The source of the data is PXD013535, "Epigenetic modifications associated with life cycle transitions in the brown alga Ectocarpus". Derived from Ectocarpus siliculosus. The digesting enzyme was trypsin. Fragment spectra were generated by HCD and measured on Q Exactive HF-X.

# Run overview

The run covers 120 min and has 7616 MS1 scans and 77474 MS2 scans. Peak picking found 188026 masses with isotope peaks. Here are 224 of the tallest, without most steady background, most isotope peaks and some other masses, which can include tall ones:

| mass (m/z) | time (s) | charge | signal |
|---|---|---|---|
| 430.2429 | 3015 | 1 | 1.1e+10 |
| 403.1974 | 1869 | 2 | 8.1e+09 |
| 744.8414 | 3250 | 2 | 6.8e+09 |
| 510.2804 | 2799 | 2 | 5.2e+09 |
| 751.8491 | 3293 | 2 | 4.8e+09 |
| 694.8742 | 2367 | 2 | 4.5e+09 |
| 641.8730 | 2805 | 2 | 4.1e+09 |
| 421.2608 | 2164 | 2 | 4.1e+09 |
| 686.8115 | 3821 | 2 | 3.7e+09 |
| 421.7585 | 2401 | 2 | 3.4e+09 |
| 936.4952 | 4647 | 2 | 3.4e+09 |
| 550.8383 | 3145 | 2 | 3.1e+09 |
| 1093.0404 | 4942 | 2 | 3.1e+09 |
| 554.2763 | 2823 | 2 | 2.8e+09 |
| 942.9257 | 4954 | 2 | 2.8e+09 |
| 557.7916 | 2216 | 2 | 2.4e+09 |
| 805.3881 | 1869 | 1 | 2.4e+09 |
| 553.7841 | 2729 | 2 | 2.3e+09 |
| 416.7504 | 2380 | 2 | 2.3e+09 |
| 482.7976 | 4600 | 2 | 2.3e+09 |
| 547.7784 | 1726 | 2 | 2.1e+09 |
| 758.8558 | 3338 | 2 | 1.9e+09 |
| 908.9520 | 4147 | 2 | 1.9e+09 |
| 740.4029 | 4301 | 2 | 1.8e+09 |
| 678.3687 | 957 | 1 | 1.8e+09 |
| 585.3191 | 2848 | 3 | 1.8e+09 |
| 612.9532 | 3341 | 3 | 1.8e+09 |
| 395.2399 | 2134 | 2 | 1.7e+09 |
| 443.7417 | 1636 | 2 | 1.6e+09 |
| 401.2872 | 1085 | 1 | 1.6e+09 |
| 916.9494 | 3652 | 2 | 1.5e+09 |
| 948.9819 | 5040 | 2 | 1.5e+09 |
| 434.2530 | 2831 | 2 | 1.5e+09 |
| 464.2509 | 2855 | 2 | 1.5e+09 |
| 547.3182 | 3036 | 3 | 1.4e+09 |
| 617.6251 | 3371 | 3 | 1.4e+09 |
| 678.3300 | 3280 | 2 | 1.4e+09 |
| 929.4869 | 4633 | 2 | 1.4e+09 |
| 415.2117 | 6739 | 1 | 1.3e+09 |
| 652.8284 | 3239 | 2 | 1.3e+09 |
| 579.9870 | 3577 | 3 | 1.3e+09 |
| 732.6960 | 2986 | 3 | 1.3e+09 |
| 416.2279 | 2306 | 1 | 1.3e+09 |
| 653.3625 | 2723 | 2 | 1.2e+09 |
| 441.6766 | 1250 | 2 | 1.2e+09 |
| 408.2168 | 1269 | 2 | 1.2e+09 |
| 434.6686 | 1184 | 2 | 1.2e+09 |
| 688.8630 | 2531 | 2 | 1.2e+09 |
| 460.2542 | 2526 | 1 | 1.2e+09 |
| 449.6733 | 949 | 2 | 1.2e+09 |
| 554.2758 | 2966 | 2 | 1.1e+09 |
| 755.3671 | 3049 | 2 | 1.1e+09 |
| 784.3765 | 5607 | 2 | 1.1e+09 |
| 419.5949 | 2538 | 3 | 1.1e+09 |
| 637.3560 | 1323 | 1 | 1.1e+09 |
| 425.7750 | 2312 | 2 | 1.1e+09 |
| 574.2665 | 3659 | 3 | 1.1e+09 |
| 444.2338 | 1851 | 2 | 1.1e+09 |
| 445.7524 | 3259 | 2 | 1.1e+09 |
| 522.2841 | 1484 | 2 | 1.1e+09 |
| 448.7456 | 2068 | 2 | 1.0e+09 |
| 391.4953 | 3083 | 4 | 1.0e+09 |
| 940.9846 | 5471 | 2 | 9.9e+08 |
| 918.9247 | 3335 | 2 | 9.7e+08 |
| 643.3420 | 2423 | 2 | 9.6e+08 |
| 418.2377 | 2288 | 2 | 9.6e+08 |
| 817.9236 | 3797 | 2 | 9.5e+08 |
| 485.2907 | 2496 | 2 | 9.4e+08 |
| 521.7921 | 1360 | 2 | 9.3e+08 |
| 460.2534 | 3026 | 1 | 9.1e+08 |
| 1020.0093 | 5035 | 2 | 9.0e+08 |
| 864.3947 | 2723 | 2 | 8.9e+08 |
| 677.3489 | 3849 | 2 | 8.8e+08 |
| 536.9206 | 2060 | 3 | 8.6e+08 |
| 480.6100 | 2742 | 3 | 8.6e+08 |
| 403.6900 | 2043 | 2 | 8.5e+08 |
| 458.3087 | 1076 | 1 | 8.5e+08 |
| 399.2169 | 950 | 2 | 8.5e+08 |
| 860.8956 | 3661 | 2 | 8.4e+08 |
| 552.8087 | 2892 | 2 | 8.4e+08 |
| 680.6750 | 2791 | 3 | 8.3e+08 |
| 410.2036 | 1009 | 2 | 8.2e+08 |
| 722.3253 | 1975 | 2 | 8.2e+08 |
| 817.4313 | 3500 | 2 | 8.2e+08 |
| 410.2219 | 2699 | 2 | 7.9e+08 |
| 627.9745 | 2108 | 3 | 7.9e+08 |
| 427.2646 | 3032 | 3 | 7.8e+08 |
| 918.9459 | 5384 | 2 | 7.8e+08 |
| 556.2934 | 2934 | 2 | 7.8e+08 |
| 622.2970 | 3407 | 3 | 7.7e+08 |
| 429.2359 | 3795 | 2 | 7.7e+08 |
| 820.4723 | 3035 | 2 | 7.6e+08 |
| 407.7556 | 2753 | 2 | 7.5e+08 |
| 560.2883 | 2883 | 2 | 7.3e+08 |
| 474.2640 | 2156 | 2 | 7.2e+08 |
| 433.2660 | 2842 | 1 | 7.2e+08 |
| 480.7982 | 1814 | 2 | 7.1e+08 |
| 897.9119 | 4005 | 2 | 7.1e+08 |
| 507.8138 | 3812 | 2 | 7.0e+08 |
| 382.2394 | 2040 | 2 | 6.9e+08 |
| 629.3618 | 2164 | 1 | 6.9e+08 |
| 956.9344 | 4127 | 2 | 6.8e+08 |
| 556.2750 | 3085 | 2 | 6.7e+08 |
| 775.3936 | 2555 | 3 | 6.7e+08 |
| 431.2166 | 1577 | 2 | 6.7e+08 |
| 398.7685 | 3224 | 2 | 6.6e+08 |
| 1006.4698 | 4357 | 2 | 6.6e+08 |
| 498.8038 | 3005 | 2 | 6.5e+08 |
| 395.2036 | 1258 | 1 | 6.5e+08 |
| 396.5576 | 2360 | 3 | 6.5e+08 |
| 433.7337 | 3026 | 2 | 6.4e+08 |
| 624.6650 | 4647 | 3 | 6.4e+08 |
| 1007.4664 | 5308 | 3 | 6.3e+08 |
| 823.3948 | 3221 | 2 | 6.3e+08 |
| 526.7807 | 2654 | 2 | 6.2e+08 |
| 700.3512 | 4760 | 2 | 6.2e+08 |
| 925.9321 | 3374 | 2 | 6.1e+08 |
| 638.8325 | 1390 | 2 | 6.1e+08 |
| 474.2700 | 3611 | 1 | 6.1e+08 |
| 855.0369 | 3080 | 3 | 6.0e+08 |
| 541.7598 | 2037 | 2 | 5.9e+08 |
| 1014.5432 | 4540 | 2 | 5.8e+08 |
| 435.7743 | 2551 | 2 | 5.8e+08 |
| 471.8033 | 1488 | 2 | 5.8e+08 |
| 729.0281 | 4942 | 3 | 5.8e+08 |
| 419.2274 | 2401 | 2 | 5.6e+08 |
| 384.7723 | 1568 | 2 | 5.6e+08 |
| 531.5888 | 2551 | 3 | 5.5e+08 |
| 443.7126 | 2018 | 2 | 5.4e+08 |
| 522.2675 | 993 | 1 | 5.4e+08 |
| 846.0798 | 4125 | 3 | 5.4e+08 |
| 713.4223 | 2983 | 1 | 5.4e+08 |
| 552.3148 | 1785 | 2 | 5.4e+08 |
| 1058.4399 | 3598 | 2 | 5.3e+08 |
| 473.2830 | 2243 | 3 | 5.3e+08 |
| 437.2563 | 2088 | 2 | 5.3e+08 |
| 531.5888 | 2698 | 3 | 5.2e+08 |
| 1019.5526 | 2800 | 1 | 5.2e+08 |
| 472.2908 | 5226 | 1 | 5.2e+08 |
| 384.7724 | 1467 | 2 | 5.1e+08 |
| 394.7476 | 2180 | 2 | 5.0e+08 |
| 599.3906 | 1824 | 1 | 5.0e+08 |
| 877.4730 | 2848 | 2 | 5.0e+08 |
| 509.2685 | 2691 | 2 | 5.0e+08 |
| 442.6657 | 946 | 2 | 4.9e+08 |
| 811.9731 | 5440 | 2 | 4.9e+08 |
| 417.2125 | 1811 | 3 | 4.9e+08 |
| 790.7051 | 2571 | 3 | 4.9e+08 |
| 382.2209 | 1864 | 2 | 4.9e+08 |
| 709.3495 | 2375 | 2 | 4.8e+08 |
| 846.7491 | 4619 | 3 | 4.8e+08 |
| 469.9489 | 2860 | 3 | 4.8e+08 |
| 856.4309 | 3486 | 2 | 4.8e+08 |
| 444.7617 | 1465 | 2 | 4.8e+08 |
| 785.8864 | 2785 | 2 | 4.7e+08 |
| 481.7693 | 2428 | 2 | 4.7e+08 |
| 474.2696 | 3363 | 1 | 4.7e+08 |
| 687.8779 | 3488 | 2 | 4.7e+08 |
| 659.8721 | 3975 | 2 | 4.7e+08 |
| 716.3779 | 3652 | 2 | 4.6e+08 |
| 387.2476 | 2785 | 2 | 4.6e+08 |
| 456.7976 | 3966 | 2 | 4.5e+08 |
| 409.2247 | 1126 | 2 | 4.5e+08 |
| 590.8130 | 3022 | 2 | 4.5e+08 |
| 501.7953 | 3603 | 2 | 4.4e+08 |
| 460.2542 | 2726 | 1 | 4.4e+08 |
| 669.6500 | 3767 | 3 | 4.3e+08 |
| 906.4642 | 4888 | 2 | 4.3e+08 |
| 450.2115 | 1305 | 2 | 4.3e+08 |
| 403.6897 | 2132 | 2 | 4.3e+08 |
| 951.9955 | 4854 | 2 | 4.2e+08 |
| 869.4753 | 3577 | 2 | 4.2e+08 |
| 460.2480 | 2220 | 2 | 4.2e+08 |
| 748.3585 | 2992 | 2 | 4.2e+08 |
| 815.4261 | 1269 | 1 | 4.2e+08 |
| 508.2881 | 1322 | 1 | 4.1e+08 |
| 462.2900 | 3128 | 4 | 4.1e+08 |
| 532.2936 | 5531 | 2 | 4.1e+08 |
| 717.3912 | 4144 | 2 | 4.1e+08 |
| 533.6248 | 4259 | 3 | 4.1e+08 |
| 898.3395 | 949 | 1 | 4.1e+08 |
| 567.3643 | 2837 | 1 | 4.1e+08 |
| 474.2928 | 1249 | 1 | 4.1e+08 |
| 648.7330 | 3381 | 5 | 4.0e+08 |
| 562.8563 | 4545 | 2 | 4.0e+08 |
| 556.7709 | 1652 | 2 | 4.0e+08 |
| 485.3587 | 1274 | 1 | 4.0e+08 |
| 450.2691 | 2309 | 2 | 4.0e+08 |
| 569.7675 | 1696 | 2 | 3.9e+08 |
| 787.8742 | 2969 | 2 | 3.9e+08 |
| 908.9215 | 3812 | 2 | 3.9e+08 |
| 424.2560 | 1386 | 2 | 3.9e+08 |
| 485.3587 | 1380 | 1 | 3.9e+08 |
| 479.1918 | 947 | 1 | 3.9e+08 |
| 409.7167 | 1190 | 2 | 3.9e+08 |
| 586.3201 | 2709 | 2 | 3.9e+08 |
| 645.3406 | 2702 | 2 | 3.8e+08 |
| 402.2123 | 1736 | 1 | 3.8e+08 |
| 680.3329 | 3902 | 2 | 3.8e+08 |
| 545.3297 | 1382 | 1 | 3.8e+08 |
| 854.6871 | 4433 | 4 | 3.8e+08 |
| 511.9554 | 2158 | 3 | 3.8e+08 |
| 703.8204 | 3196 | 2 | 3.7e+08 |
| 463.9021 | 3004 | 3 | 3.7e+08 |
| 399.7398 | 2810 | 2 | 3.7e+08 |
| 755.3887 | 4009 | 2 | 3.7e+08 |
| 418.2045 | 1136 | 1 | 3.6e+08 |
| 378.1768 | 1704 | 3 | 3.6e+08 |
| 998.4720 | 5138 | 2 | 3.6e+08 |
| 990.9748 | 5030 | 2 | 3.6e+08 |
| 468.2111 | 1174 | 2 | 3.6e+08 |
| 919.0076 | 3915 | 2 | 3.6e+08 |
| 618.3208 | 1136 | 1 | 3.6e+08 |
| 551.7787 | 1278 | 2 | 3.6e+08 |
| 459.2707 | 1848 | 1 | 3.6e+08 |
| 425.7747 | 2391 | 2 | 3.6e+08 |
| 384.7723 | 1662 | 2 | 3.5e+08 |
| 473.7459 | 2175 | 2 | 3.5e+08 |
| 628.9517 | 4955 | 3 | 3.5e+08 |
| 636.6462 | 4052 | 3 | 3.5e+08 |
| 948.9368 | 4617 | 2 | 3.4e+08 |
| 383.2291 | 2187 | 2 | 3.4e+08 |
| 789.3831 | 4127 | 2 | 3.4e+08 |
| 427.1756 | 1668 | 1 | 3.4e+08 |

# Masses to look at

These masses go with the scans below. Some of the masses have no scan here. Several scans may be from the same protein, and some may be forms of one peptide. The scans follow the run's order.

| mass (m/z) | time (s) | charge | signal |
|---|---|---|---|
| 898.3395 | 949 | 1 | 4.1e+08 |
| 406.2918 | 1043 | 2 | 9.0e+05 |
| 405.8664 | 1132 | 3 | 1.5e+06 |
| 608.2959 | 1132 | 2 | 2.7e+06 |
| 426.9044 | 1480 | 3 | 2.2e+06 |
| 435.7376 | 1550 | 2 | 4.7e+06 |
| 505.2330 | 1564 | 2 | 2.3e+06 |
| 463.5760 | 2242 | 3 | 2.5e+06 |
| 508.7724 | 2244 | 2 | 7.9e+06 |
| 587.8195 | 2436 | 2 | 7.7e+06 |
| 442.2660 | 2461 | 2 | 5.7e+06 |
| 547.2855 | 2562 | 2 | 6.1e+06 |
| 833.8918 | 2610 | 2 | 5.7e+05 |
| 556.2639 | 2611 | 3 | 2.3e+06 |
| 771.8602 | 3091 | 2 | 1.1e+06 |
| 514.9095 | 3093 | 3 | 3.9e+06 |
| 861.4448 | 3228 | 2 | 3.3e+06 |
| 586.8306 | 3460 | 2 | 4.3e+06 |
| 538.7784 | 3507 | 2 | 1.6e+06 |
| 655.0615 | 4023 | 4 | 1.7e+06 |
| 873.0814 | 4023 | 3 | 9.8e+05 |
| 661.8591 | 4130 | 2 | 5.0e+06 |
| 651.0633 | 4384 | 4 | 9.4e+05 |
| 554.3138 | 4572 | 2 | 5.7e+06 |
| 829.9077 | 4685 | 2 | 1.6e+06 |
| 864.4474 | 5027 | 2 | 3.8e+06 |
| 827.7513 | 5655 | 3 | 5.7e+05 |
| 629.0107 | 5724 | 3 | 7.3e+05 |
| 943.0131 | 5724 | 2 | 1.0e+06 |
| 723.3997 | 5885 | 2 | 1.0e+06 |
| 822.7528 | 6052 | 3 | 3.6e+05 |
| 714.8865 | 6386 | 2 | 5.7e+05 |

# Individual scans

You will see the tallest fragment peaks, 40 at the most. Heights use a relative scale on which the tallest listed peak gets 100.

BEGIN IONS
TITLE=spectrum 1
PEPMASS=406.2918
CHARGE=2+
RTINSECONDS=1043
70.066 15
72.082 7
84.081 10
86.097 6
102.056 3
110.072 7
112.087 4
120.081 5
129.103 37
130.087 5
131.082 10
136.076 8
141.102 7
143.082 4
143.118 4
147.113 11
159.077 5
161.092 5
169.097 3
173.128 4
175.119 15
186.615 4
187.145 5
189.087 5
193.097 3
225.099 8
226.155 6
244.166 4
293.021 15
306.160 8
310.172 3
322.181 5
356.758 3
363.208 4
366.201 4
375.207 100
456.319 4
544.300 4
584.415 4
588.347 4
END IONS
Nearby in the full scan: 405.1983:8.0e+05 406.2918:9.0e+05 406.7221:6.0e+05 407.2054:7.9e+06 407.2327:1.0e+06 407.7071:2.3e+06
Call: VKKPIVK
Match confidence: 90%
Identified fragments: 129.103 y1-H2O+; 70.066 P immonium; 147.113 y1+; 84.081 K-NH3 immonium; 72.082 V immonium; 86.097 L/I immonium; 130.087 y1-NH3+; 584.415 y5+; 456.319 y4+; 356.758 y6++

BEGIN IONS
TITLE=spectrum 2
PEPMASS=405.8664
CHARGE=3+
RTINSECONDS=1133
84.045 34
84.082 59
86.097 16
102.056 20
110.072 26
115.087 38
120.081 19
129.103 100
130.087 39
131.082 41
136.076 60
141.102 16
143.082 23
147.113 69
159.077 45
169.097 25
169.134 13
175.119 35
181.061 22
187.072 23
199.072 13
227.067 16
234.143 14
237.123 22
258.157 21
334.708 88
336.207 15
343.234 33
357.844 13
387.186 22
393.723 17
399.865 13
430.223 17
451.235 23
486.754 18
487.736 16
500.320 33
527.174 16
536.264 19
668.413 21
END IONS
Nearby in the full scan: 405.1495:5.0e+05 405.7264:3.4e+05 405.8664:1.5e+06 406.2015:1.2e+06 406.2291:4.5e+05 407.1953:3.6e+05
Call: QDADDAEKPVK
Match confidence: 99%
Identified fragments: 129.103 y1-H2O+; 147.113 y1+; 84.082 K-NH3 immonium; 130.087 y1-NH3+; 84.045 E-H2O immonium; 343.234 y3+; 451.235 y8++; 102.056 E immonium; 486.754 y9++; 393.723 y7++; 527.174 b5-H2O+; 227.067 b2-NH3+; 336.207 y6++; 399.865 precursor-H2O+++

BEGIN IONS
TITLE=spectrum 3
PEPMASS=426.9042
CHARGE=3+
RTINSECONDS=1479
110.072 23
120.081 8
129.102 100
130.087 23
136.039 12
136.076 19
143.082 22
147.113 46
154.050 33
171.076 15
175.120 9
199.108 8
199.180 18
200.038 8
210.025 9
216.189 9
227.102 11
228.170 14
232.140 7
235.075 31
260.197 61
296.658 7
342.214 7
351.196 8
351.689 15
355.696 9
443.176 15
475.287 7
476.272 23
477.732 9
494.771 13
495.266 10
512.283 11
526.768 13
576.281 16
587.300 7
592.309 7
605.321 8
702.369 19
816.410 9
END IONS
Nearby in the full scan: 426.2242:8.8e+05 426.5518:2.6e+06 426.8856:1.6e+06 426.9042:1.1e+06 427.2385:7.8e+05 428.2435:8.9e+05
Call: LLAALHQHTM[+15.9949]K
Match confidence: 60%
Close rivals: anything else (40%)
Identified fragments: 129.102 y1-H2O+; 147.113 y1+; 130.087 y1-NH3+; 110.072 H immonium; 199.180 a2+; 526.768 y9++; 494.771 y9-CH4SO++

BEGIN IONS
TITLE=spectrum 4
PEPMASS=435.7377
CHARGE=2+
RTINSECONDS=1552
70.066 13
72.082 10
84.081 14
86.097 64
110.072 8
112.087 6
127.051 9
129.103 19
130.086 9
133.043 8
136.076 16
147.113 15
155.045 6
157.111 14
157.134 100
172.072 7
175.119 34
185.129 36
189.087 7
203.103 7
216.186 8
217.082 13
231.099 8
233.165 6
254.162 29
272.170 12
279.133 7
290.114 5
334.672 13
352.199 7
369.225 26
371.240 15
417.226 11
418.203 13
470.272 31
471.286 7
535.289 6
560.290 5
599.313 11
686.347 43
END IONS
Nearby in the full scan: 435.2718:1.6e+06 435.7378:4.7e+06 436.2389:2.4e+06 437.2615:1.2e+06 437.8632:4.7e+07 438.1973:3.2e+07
Call: ALSETPPR
Match confidence: 99%
Identified fragments: 157.134 a2+; 86.097 L/I immonium; 686.347 y6+; 185.129 b2+; 175.119 y1+; 470.272 y4+; 254.162 y2-H2O+; 369.225 y3+; 217.082 SE internal; 334.672 y6-H2O++; 70.066 P immonium; 272.170 y2+; 231.099 ET internal; 203.103 ET-CO internal; 189.087 SE-CO internal; 352.199 y3-NH3+; 112.087 R-NH3 immonium

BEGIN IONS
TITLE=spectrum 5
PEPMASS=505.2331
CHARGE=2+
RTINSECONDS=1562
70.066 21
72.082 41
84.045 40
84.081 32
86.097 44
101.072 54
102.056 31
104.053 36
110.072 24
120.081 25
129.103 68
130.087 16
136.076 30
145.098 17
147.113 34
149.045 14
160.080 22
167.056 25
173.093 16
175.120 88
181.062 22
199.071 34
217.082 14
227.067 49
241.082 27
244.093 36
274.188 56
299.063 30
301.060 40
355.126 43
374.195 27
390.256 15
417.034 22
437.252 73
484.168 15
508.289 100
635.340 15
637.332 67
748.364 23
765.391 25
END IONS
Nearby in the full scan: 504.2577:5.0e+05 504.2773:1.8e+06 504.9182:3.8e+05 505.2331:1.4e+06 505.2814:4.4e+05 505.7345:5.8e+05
Call: EDQEAYVR
Match confidence: 99%
Identified fragments: 508.289 y4+; 175.120 y1+; 437.252 y3+; 637.332 y5+; 274.188 y2+; 101.072 Q immonium; 227.067 b2-H2O+; 355.126 b3-H2O+; 72.082 V immonium; 84.045 E-H2O immonium; 244.093 DQ internal; 102.056 a1+; 136.076 Y immonium; 374.195 y6-H2O++; 765.391 y6+; 748.364 y6-NH3+; 484.168 b4-H2O+; 217.082 a2+

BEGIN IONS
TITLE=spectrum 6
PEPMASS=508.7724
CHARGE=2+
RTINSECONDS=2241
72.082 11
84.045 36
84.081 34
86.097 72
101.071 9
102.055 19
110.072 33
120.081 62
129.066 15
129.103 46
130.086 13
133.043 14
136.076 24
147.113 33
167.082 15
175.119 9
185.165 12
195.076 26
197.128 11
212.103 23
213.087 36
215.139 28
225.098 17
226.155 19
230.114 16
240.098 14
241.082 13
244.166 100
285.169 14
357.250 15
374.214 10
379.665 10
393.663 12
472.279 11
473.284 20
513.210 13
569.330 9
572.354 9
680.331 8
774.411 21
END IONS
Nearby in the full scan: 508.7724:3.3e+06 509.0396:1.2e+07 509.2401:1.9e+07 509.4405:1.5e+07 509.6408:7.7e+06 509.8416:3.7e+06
Call: EISDVVQAR
Match confidence: 99%
Identified fragments: 86.097 L/I immonium; 84.045 E-H2O immonium; 215.139 a2+; 774.411 y7+; 473.284 y4+; 102.055 a1+; 72.082 V immonium; 374.214 y3+; 175.119 y1+; 572.354 y5+; 101.071 Q immonium

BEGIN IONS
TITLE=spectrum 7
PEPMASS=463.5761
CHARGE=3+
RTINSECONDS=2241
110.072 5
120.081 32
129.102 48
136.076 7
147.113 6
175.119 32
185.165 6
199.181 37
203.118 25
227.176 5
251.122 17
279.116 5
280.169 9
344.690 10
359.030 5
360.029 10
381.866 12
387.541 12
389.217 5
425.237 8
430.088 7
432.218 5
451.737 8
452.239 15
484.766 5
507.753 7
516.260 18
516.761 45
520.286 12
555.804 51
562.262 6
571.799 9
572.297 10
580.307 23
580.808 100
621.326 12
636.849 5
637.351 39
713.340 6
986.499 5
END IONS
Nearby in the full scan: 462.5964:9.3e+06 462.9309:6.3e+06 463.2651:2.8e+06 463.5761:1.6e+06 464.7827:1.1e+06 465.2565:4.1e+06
Call: FMAAASRPEVPGR
Match confidence: 90%
Identified fragments: 555.804 y11++; 175.119 y1+; 120.081 F immonium; 251.122 a2+; 621.326 y12++; 520.286 y10++; 484.766 y9++; 279.116 b2+

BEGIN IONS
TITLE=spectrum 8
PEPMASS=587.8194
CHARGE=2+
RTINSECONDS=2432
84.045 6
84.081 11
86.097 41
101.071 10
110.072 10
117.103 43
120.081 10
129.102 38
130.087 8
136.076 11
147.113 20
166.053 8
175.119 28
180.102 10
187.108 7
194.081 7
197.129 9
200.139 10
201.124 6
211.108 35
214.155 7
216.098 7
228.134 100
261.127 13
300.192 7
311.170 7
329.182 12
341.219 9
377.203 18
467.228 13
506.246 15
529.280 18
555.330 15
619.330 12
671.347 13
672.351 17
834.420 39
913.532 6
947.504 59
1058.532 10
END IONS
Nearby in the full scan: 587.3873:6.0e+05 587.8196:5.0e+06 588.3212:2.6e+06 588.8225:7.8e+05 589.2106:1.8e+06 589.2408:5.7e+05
Call: VQLSQIETEK
Match confidence: 99%
Identified fragments: 228.134 b2+; 947.504 y8+; 86.097 L/I immonium; 834.420 y7+; 129.102 y1-H2O+; 211.108 b2-NH3+; 147.113 y1+; 377.203 y3+; 529.280 y9-H2O++; 506.246 y4+; 619.330 y5+; 329.182 QLS internal; 84.081 K-NH3 immonium; 200.139 a2+; 101.071 Q immonium; 1058.532 y9-NH3+; 341.219 b3+; 130.087 y1-NH3+; 311.170 QLS-H2O internal; 216.098 SQ internal; 201.124 LS internal; 84.045 E-H2O immonium

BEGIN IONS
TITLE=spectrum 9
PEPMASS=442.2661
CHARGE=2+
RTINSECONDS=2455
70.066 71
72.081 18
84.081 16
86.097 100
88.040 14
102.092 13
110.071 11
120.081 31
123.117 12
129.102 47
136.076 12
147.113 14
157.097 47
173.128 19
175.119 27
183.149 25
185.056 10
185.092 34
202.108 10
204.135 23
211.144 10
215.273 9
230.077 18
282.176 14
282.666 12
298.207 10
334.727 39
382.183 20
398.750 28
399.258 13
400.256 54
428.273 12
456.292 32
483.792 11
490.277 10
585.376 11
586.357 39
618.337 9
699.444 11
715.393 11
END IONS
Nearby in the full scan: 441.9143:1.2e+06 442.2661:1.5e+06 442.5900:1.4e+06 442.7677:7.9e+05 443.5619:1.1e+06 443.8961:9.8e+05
Call: SPISVPVGK
Match confidence: 90%
Identified fragments: 86.097 L/I immonium; 70.066 P immonium; 400.256 y4+; 129.102 y1-H2O+; 157.097 a2+; 586.357 y6+; 185.092 b2+; 398.750 y8++; 183.149 PI-CO internal; 204.135 y2+; 72.081 V immonium; 84.081 K-NH3 immonium; 147.113 y1+; 699.444 y7+; 211.144 PI internal

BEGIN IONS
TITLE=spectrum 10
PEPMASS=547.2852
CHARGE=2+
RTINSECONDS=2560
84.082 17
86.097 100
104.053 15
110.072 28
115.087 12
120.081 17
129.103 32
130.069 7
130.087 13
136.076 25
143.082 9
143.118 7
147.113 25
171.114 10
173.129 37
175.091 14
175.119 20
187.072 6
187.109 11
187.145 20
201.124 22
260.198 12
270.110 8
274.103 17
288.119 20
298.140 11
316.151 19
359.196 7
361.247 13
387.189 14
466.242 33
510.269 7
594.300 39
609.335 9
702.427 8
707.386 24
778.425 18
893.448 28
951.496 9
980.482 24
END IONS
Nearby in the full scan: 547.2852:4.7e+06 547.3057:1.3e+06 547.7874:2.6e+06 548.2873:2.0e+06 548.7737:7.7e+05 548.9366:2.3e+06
Call: LSDALQGYAR
Match confidence: 99%
Identified fragments: 86.097 L/I immonium; 594.300 y5+; 173.129 a2+; 466.242 y4+; 893.448 y8+; 136.076 Y immonium; 707.386 y6+; 980.482 y9+; 201.124 b2+; 175.119 y1+; 316.151 b3+; 778.425 y7+; 274.103 SDA internal; 387.189 b4+; 298.140 b3-H2O+; 359.196 a4+; 187.072 DA internal

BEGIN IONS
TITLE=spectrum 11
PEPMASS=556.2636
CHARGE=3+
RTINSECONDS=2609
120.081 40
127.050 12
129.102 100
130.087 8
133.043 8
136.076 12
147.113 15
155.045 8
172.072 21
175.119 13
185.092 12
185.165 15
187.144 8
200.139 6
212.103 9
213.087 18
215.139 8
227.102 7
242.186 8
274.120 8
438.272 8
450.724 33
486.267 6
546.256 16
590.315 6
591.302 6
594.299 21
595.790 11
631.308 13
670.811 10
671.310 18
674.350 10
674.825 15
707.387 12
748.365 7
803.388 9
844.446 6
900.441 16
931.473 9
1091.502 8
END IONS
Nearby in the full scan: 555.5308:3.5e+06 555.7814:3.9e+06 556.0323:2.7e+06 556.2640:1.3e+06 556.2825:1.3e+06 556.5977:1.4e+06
Call: GNFSAVC[+57.0215]SHLGYQAR
Match confidence: 99%
Identified fragments: 120.081 F immonium; 594.299 y5+; 172.072 b2+; 546.256 y9++; 674.825 y12++; 175.119 y1+; 631.308 y11++; 707.387 y6+; 136.076 Y immonium; 595.790 y10++; 931.473 y8+; 155.045 b2-NH3+; 133.043 C(cam) immonium; 1091.502 y9+; 748.365 y13++; 844.446 y7+

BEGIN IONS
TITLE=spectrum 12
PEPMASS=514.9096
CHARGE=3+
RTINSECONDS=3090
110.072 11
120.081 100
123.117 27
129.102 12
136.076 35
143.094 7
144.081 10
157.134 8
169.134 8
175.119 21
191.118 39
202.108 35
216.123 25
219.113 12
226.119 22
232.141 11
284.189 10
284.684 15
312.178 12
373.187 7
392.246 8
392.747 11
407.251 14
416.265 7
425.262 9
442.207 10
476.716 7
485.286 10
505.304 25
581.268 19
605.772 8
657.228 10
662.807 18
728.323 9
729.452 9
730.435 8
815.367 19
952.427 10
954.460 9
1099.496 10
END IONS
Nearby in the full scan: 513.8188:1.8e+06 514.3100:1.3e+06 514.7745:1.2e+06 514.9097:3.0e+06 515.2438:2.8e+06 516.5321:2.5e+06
Call: FAPQFHSFGYEGR
Match confidence: 99%
Identified fragments: 120.081 F immonium; 191.118 a2+; 136.076 Y immonium; 226.119 PQ internal; 175.119 y1+; 581.268 y5+; 815.367 y7+; 662.807 y11++; 219.113 b2+; 232.141 y2+; 110.072 H immonium; 952.427 y8+; 442.207 y11+++; 1099.496 y9+; 605.772 y10-NH3++; 373.187 PQF internal; 476.716 y8++

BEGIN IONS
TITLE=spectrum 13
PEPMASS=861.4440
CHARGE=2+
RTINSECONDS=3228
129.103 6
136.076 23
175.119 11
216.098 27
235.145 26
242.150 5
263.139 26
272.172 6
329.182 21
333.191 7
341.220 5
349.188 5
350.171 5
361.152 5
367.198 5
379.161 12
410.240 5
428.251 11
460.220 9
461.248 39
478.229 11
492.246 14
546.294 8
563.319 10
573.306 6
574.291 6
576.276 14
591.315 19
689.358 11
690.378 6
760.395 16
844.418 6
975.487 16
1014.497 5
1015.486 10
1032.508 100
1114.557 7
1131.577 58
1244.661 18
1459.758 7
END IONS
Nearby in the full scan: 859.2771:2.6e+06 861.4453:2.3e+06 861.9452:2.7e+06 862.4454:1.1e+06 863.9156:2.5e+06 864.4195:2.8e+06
Call: VYSQLVGNTAIDGASAR
Match confidence: 99%
Identified fragments: 1032.508 y11+; 1131.577 y12+; 461.248 y5+; 216.098 SQ internal; 235.145 a2+; 263.139 b2+; 136.076 Y immonium; 329.182 SQL internal; 591.315 b5+; 1244.661 y13+; 760.395 y8+; 975.487 y10+; 492.246 YSQL internal; 576.276 y6+; 379.161 YSQ internal; 175.119 y1+; 478.229 b4+; 689.358 y7+; 428.251 SQLV internal; 1015.486 y11-NH3+; 563.319 a5+; 460.220 b4-H2O+; 333.191 y3+; 1459.758 y15+; 1114.557 y12-NH3+; 690.378 b6+; 573.306 b5-H2O+; 574.291 b5-NH3+; 844.418 b8-NH3+; 350.171 b3+; 361.152 YSQ-H2O internal; 341.220 QLV internal; 242.150 QL internal; 1014.497 y11-H2O+

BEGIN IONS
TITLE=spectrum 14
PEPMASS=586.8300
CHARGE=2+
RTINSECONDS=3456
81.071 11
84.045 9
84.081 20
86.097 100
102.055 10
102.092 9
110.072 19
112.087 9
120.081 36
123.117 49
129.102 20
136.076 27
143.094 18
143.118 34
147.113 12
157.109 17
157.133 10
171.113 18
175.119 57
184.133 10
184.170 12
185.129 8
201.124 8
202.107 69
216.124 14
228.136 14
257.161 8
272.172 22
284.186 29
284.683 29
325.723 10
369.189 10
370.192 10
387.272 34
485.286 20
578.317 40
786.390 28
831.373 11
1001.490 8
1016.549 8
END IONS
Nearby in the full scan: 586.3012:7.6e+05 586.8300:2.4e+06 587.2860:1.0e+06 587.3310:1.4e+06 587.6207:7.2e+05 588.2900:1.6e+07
Call: RWSLQDIVR
Match confidence: 90%
Identified fragments: 86.097 L/I immonium; 175.119 y1+; 578.317 precursor-NH3++; 387.272 y3+; 786.390 b6+; 157.109 y1-H2O+; 84.045 Q-NH3 immonium; 112.087 R-NH3 immonium; 257.161 y2-NH3+; 1016.549 y8+

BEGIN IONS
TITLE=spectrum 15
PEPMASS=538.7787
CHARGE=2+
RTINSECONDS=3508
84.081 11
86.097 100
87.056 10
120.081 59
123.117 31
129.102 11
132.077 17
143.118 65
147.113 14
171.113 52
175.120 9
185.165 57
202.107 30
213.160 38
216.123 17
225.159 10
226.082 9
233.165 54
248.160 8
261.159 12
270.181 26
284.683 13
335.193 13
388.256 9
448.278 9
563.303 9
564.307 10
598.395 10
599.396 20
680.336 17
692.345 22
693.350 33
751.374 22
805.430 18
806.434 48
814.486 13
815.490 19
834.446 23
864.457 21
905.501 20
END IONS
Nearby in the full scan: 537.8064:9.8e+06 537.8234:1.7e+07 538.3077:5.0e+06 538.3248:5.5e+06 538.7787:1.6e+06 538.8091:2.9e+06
Call: NQGGFDLLGR
Match confidence: 60%
Close rivals: anything else (40%)
Identified fragments: 86.097 L/I immonium; 120.081 F immonium; 834.446 y8+; 87.056 a1+; 175.120 y1+; 226.082 b2-NH3+
Looks chimeric with: GLVLEDLSTK [z=2] - 147.113 y1+; 171.113 b2+; 248.160 y2+; 270.181 b3+; 335.193 y3+; 448.278 y4+; 563.303 y5+; 692.345 y6+; 805.430 y7+

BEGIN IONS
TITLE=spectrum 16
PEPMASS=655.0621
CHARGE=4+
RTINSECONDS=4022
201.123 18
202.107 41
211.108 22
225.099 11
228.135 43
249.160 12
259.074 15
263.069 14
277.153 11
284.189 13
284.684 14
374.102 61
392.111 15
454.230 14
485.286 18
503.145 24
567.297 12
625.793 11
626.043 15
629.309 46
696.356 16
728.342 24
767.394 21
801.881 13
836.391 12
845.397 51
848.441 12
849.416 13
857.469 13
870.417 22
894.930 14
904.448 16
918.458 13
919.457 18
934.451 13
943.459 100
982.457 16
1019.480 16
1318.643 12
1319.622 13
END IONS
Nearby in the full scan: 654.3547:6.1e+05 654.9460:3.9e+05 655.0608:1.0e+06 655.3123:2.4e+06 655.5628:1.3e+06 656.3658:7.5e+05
Call: VQEM[+15.9949]DLPVSFHDAIDHAELGSYK
Match confidence: 99%
Identified fragments: 943.459 y17++; 374.102 EM[+15.9949]D-H2O internal; 845.397 y15++; 629.309 y17+++; 228.135 b2+; 728.342 y13++; 211.108 b2-NH3+; 767.394 y7+; 696.356 y6+; 904.448 y8+; 1019.480 y9+; 392.111 EM[+15.9949]D internal; 894.930 y16++; 454.230 y4+; 263.069 M[+15.9949]D internal; 801.881 y14++; 934.451 y17-H2O++; 836.391 y15-H2O++

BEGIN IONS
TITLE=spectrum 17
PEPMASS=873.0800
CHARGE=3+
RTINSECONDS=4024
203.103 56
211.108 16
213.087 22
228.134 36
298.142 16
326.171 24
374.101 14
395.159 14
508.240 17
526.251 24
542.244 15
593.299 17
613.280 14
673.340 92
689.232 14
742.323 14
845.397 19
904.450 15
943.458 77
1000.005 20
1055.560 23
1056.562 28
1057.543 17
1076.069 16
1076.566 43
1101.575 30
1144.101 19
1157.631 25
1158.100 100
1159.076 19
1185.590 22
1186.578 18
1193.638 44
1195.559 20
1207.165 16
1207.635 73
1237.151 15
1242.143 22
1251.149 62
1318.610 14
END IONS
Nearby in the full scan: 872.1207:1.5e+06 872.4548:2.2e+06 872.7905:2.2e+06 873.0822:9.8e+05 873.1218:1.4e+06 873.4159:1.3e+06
The same neutral mass as scan 16, in a different charge state and at about the same time. Recurring here: scan 16's b2+, y8+, y15++ and y17++.
Call: VQEM[+15.9949]DLPVSFHDAIDHAELGSYK
Match confidence: 90%
Identified fragments: 943.458 y17++; 228.134 b2+; 326.171 DLP internal; 1185.590 y11-H2O+; 1195.559 y21++; 1000.005 y18++; 845.397 y15++; 1186.578 y11-NH3+; 593.299 y11-H2O++; 211.108 b2-NH3+; 904.450 y8+; 1318.610 y12+

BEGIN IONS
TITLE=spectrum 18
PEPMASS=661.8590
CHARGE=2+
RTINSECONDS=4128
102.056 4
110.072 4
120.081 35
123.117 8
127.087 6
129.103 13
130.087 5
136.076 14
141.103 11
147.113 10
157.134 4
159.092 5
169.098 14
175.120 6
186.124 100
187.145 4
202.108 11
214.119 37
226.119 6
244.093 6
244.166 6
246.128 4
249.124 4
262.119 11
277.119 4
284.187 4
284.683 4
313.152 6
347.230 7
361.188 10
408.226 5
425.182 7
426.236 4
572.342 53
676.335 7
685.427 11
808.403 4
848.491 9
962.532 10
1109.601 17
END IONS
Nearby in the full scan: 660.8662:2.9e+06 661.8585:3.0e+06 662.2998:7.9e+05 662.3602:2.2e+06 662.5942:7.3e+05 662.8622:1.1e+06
Call: NVFNYLPQSIK
Match confidence: 99%
Identified fragments: 186.124 a2+; 572.342 y5+; 214.119 b2+; 120.081 F immonium; 1109.601 y9+; 136.076 Y immonium; 129.103 y1-H2O+; 262.119 FN internal; 685.427 y6+; 962.532 y8+; 361.188 b3+; 147.113 y1+; 848.491 y7+; 425.182 FNY internal; 347.230 y3+; 313.152 PQS internal; 226.119 PQ internal; 130.087 y1-NH3+; 426.236 LPQS internal

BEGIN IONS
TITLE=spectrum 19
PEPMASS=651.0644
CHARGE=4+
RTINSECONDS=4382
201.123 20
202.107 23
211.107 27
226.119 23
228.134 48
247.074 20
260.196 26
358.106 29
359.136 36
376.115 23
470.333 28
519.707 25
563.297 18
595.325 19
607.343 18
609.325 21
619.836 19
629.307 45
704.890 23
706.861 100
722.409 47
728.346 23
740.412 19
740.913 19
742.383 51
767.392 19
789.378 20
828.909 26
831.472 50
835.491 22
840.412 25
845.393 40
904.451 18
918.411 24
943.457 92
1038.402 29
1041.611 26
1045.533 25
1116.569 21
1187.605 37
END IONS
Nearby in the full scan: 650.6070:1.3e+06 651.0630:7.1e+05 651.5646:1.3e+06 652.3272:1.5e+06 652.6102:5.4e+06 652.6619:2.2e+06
Compared with scan 17, this peptide measures about 15.99 Da lighter. Recurring here: scan 17's b2+, y8+, y15++ and y17++.
Call: VQEMDLPVSFHDAIDHAELGSYK
Match confidence: 90%
Identified fragments: 943.457 y17++; 228.134 b2+; 629.307 y17+++; 845.393 y15++; 358.106 EMD-H2O internal; 211.107 b2-NH3+; 376.115 EMD internal; 728.346 y13++; 767.392 y7+; 904.451 y8+

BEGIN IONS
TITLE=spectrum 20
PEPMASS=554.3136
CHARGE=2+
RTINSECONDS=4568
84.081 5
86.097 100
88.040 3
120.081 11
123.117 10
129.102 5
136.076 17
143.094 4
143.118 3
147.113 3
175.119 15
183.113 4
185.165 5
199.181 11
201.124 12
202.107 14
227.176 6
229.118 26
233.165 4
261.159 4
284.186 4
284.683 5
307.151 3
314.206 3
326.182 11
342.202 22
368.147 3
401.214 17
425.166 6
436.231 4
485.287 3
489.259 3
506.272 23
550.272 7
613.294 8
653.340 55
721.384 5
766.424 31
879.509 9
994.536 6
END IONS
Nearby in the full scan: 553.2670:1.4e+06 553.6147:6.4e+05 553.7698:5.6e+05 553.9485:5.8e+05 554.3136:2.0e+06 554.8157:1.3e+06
Call: LDILFYPAR
Match confidence: 99%
Identified fragments: 86.097 L/I immonium; 653.340 y5+; 766.424 y6+; 229.118 b2+; 506.272 y4+; 342.202 b3+; 136.076 Y immonium; 175.119 y1+; 201.124 a2+; 120.081 F immonium; 326.182 y3-NH3+; 199.181 IL-CO internal; 879.509 y7+; 994.536 y8+; 227.176 IL internal; 261.159 LF internal; 233.165 LF-CO internal; 314.206 a3+; 88.040 D immonium; 489.259 y8-NH3++

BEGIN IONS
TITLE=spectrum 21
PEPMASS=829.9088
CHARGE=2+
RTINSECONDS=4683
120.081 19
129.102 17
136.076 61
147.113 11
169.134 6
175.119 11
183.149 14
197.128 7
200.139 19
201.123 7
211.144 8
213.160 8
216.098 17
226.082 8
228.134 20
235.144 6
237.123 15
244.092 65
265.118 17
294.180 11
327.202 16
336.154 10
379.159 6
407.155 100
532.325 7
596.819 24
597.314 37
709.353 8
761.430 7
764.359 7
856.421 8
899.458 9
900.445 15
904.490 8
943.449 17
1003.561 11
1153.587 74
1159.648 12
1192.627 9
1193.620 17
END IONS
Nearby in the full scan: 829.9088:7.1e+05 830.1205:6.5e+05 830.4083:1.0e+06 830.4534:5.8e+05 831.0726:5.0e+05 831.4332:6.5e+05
Call: NEYVPISFGFDTAAK
Match confidence: 99%
Identified fragments: 407.155 b3+; 1153.587 y11+; 244.092 b2+; 136.076 Y immonium; 200.139 y2-H2O+; 120.081 F immonium; 129.102 y1-H2O+; 943.449 y9+; 216.098 a2+; 183.149 PI-CO internal; 147.113 y1+; 226.082 b2-H2O+; 211.144 PI internal; 856.421 y8+; 709.353 y7+; 201.123 y2-NH3+; 197.128 VP internal; 169.134 VP-CO internal; 379.159 a3+

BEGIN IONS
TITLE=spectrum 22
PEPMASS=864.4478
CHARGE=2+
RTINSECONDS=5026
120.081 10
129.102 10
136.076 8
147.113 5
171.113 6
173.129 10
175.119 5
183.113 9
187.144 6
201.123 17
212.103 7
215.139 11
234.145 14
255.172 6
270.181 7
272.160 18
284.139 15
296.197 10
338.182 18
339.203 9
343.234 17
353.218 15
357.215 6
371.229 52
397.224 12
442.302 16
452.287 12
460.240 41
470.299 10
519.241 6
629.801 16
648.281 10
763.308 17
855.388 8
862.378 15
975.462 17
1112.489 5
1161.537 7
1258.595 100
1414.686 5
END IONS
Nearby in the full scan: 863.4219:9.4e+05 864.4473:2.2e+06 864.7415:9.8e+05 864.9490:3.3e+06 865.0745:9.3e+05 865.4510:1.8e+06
Call: VTLGVPWLVDEDQEK
Match confidence: 99%
Identified fragments: 1258.595 y10+; 371.229 b4+; 272.160 TLG internal; 201.123 b2+; 975.462 y8+; 763.308 y6+; 343.234 a4+; 442.302 a5+; 629.801 y10++; 284.139 PW internal; 862.378 y7+; 353.218 b4-H2O+; 397.224 PWL internal; 452.287 b5-H2O+; 215.139 TL internal; 648.281 y5+; 470.299 b5+; 129.102 y1-H2O+; 296.197 b3-H2O+; 173.129 a2+; 183.113 b2-H2O+; 270.181 LGV internal; 1161.537 y9+; 187.144 TL-CO internal; 519.241 y4+; 171.113 LG internal; 147.113 y1+; 1414.686 y12+

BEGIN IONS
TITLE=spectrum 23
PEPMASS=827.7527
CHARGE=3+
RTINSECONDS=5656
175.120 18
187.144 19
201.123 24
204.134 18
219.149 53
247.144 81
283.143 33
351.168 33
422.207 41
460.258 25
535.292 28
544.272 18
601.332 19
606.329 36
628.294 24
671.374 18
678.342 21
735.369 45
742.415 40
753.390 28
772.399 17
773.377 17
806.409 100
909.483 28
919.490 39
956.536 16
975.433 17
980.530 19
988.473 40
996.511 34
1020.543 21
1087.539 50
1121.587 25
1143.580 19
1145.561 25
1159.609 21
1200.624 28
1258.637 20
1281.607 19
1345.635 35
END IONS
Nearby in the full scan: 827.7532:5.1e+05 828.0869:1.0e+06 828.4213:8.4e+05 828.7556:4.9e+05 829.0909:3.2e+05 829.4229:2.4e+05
Call: VFVNPSQSEVLC[+57.0215]TTIAEALAM[+15.9949]GK
Match confidence: 99%
Identified fragments: 806.409 y8+; 247.144 b2+; 219.149 a2+; 1087.539 b10+; 735.369 y7+; 422.207 y4+; 988.473 b9+; 919.490 y9+; 606.329 y6+; 351.168 y3+; 535.292 y5+; 1200.624 b11+; 1121.587 y11+; 460.258 b4+; 628.294 PSQSEV internal; 1020.543 y10+; 1281.607 y12+; 671.374 y7-CH4SO+; 204.134 y2+; 772.399 b7+; 956.536 y10-CH4SO+

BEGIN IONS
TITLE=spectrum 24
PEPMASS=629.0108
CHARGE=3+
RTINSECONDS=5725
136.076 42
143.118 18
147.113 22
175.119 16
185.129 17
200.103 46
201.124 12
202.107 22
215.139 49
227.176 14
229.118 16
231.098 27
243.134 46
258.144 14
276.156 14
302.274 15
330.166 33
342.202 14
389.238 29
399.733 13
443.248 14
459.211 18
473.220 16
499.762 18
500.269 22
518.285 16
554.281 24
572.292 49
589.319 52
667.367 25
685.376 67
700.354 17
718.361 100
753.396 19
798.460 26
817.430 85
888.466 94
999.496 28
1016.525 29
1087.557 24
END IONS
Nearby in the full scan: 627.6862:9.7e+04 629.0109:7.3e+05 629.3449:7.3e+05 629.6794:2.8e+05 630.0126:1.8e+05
Call: IETEVLLAQAVEAELEK
Match confidence: 99%
Identified fragments: 718.361 y6+; 888.466 y8+; 817.430 y7+; 685.376 b6+; 589.319 y5+; 215.139 a2+; 572.292 b5+; 200.103 AQ internal; 243.134 b2+; 330.166 TEV internal; 389.238 y3+; 1016.525 y9+; 999.496 y9-NH3+; 231.098 ET internal; 798.460 b7+; 667.367 b6-H2O+; 554.281 b5-H2O+; 1087.557 y10+; 500.269 y4-H2O+; 147.113 y1+; 499.762 y9-H2O++; 459.211 ETEV internal; 700.354 y6-H2O+; 185.129 LA internal; 518.285 y4+; 473.220 b4+; 229.118 EV internal; 276.156 y2+; 443.248 TEVL internal; 258.144 y2-H2O+; 342.202 EVL internal; 227.176 LL internal; 201.124 EV-CO internal

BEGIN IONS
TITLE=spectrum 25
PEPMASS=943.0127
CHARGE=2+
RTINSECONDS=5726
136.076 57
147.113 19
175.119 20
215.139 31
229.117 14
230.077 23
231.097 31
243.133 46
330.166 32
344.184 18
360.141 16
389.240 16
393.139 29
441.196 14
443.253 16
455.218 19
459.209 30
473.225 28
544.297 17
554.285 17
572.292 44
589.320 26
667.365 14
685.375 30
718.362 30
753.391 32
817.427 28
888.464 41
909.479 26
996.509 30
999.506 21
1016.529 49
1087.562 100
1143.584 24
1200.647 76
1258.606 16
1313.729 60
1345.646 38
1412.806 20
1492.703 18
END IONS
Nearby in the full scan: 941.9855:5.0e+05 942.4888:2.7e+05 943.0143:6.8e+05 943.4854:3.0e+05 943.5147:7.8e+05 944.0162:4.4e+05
The same neutral mass as scan 24, in a different charge state and at about the same time. Shared peaks include that scan's y1+, y3+, y5+, y6+, y7+, y8+, y9+ and y10+.
Call: IETEVLLAQAVEAELEK
Match confidence: 99%
Identified fragments: 1087.562 y10+; 1200.647 y11+; 1313.729 y12+; 1016.529 y9+; 243.133 b2+; 572.292 b5+; 888.464 y8+; 330.166 TEV internal; 231.097 ET internal; 215.139 a2+; 459.209 ETEV internal; 685.375 b6+; 718.362 y6+; 817.427 y7+; 473.225 b4+; 589.320 y5+; 999.506 y9-NH3+; 1412.806 y13+; 455.218 b4-H2O+; 147.113 y1+; 344.184 b3+; 554.285 b5-H2O+; 544.297 a5+; 360.141 ETE internal; 443.253 TEVL internal; 389.240 y3+; 667.365 b6-H2O+; 229.117 EV internal

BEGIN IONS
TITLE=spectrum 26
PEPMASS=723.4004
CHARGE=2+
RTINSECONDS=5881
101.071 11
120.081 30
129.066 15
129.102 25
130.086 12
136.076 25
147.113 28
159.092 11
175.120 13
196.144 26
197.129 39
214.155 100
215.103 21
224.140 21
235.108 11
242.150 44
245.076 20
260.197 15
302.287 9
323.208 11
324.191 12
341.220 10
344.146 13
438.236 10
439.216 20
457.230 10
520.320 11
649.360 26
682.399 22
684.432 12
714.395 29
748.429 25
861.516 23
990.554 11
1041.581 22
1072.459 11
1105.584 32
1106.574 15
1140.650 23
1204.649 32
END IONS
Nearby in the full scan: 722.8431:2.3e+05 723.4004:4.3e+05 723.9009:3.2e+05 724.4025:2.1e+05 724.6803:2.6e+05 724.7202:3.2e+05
Call: QIVDELVEM[+15.9949]ILK
Match confidence: 99%
Identified fragments: 214.155 a2+; 242.150 b2+; 1105.584 y9+; 1204.649 y10+; 714.395 precursor-H2O++; 147.113 y1+; 649.360 y5+; 748.429 y6+; 129.102 y1-H2O+; 1140.650 y10-CH4SO+; 861.516 y7+; 1041.581 y9-CH4SO+; 224.140 b2-H2O+; 215.103 VD internal; 245.076 DE internal; 439.216 b4-NH3+; 260.197 y2+; 344.146 VDE internal; 130.086 y1-NH3+; 684.432 y6-CH4SO+; 324.191 b3-NH3+; 990.554 y8+; 101.071 a1+; 520.320 y4+; 323.208 b3-H2O+; 341.220 b3+; 457.230 IVDE internal; 438.236 b4-H2O+

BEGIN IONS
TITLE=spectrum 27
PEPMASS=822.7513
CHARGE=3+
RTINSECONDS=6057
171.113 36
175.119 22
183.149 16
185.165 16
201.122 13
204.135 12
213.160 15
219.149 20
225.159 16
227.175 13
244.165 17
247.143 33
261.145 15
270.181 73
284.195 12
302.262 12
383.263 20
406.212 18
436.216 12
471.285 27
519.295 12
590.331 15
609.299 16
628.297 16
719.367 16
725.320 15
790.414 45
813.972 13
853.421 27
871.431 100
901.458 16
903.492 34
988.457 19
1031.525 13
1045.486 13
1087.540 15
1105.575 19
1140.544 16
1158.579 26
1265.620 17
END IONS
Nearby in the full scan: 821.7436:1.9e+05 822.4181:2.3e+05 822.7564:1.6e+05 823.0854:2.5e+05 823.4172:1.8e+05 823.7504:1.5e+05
Call: VFVNPSQSEVLC[+57.0215]TTIAEALAMGK isolated at M+1
Match confidence: 99%
Identified fragments: 790.414 y8+; 903.492 y9+; 247.143 b2+; 219.149 a2+; 1105.575 y11+; 988.457 b9+; 406.212 y4+; 1265.620 y12+; 719.367 y7+; 590.331 y6+; 1087.540 b10+; 519.295 y5+; 204.135 y2+

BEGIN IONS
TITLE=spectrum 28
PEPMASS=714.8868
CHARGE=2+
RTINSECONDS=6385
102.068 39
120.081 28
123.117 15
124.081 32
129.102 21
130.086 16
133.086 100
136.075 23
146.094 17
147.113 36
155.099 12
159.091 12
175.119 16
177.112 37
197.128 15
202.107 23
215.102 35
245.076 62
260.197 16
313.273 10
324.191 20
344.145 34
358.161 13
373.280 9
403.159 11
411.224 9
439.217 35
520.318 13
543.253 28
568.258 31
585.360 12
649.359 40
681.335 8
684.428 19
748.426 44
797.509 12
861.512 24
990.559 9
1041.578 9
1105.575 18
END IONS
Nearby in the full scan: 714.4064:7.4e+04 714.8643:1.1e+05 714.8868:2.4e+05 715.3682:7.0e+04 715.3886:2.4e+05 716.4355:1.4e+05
Against scan 26, this peptide measures about 17.03 Da lighter. Shared peaks include that scan's y1+, y2+, y4+, y5+, y6+, y7+, y8+ and y9+. Moved by the same mass: that scan's b3+ to 324.191.
Call: [-17.0265]-QIVDELVEM[+15.9949]ILK
Match confidence: 99%
Identified fragments: 748.426 y6+; 649.359 y5+; 147.113 y1+; 439.217 b4+; 344.145 VDE internal; 568.258 b5+; 861.512 y7+; 129.102 y1-H2O+; 324.191 b3+; 684.428 y6-CH4SO+; 1105.575 y9+; 260.197 y2+; 130.086 y1-NH3+; 197.128 a2+; 358.161 DEL internal; 520.318 y4+; 585.360 y5-CH4SO+; 797.509 y7-CH4SO+; 990.559 y8+; 1041.578 y9-CH4SO+; 373.280 y3+; 411.224 a4+; 681.335 b6+

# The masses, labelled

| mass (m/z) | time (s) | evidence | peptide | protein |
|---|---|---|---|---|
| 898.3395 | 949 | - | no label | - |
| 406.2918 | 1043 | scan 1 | VKKPIVK | DGD |
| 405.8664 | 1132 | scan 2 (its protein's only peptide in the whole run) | QDADDAEKPVK | Transmembrane protein (D7G1P1) (rests on one peptide) |
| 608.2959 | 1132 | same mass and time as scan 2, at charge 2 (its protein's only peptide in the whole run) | QDADDAEKPVK | Transmembrane protein (D7G1P1) (rests on one peptide) |
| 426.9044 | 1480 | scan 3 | LLAALHQHTM[+15.9949]K (uncertain) | DGD, if the peptide is right |
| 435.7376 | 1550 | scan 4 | ALSETPPR | DGD |
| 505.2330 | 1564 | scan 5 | EDQEAYVR | DGD |
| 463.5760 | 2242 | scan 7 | FMAAASRPEVPGR | DGD |
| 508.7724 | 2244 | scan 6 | EISDVVQAR | Pyrophosphate--fructose 6-phosphate 1-phosphotransferase (D7FV23) |
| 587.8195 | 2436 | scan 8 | VQLSQIETEK | Pyrophosphate--fructose 6-phosphate 1-phosphotransferase (D7FV23) |
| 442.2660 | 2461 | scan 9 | SPISVPVGK | - |
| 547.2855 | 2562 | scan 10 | LSDALQGYAR | DGD |
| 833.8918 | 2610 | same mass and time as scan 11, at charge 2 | GNFSAVC[+57.0215]SHLGYQAR | Pyrophosphate--fructose 6-phosphate 1-phosphotransferase (D7FV23) |
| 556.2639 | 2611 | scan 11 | GNFSAVC[+57.0215]SHLGYQAR | Pyrophosphate--fructose 6-phosphate 1-phosphotransferase (D7FV23) |
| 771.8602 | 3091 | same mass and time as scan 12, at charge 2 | FAPQFHSFGYEGR | Pyrophosphate--fructose 6-phosphate 1-phosphotransferase (D7FV23) |
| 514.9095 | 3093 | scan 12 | FAPQFHSFGYEGR | Pyrophosphate--fructose 6-phosphate 1-phosphotransferase (D7FV23) |
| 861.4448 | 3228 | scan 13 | VYSQLVGNTAIDGASAR | Pyrophosphate--fructose 6-phosphate 1-phosphotransferase (D7FV23) |
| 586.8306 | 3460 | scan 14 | RWSLQDIVR | Pyrophosphate--fructose 6-phosphate 1-phosphotransferase (D7FV23) |
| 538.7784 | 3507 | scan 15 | NQGGFDLLGR (uncertain) | Pyrophosphate--fructose 6-phosphate 1-phosphotransferase (D7FV23), if the peptide is right |
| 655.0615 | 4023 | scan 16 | VQEM[+15.9949]DLPVSFHDAIDHAELGSYK | DGD |
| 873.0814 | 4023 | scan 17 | VQEM[+15.9949]DLPVSFHDAIDHAELGSYK | DGD |
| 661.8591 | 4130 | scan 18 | NVFNYLPQSIK | Pyrophosphate--fructose 6-phosphate 1-phosphotransferase (D7FV23) |
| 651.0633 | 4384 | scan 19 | VQEMDLPVSFHDAIDHAELGSYK | DGD |
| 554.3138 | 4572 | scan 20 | LDILFYPAR | DGD |
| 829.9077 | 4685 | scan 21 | NEYVPISFGFDTAAK | Pyrophosphate--fructose 6-phosphate 1-phosphotransferase (D7FV23) |
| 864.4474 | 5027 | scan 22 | VTLGVPWLVDEDQEK | DGD |
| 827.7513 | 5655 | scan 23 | VFVNPSQSEVLC[+57.0215]TTIAEALAM[+15.9949]GK | DGD |
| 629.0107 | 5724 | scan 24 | IETEVLLAQAVEAELEK | Pyrophosphate--fructose 6-phosphate 1-phosphotransferase (D7FV23) |
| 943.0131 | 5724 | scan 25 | IETEVLLAQAVEAELEK | Pyrophosphate--fructose 6-phosphate 1-phosphotransferase (D7FV23) |
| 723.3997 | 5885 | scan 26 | QIVDELVEM[+15.9949]ILK | Pyrophosphate--fructose 6-phosphate 1-phosphotransferase (D7FV23) |
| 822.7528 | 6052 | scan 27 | VFVNPSQSEVLC[+57.0215]TTIAEALAMGK isolated at M+1 | DGD |
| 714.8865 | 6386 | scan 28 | [-17.0265]-QIVDELVEM[+15.9949]ILK | Pyrophosphate--fructose 6-phosphate 1-phosphotransferase (D7FV23) |

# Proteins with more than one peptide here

- Scans 1, 4, 5, 7, 10, 16, 17, 19, 20, 22, 23 and 27: 9 peptides of digalactosyldiacylglycerol synthase (DGD, D8LMN5). These scans cover residues 76-90, 102-109, 124-132, 203-209, 226-235, 389-434, 470-477 and 495-507 of its 579 residues. Scan 3 may belong here too.
- Scans 6, 8, 11, 12, 13, 14, 18, 21, 24, 25, 26 and 28: 10 peptides of Pyrophosphate--fructose 6-phosphate 1-phosphotransferase (Esi_0286_0022, D7FV23). These scans cover residues 221-235, 296-307, 363-373, 391-407, 418-430, 771-787, 826-843, 928-937 and 958-972 of its 1147 residues. Scan 15 may belong here too.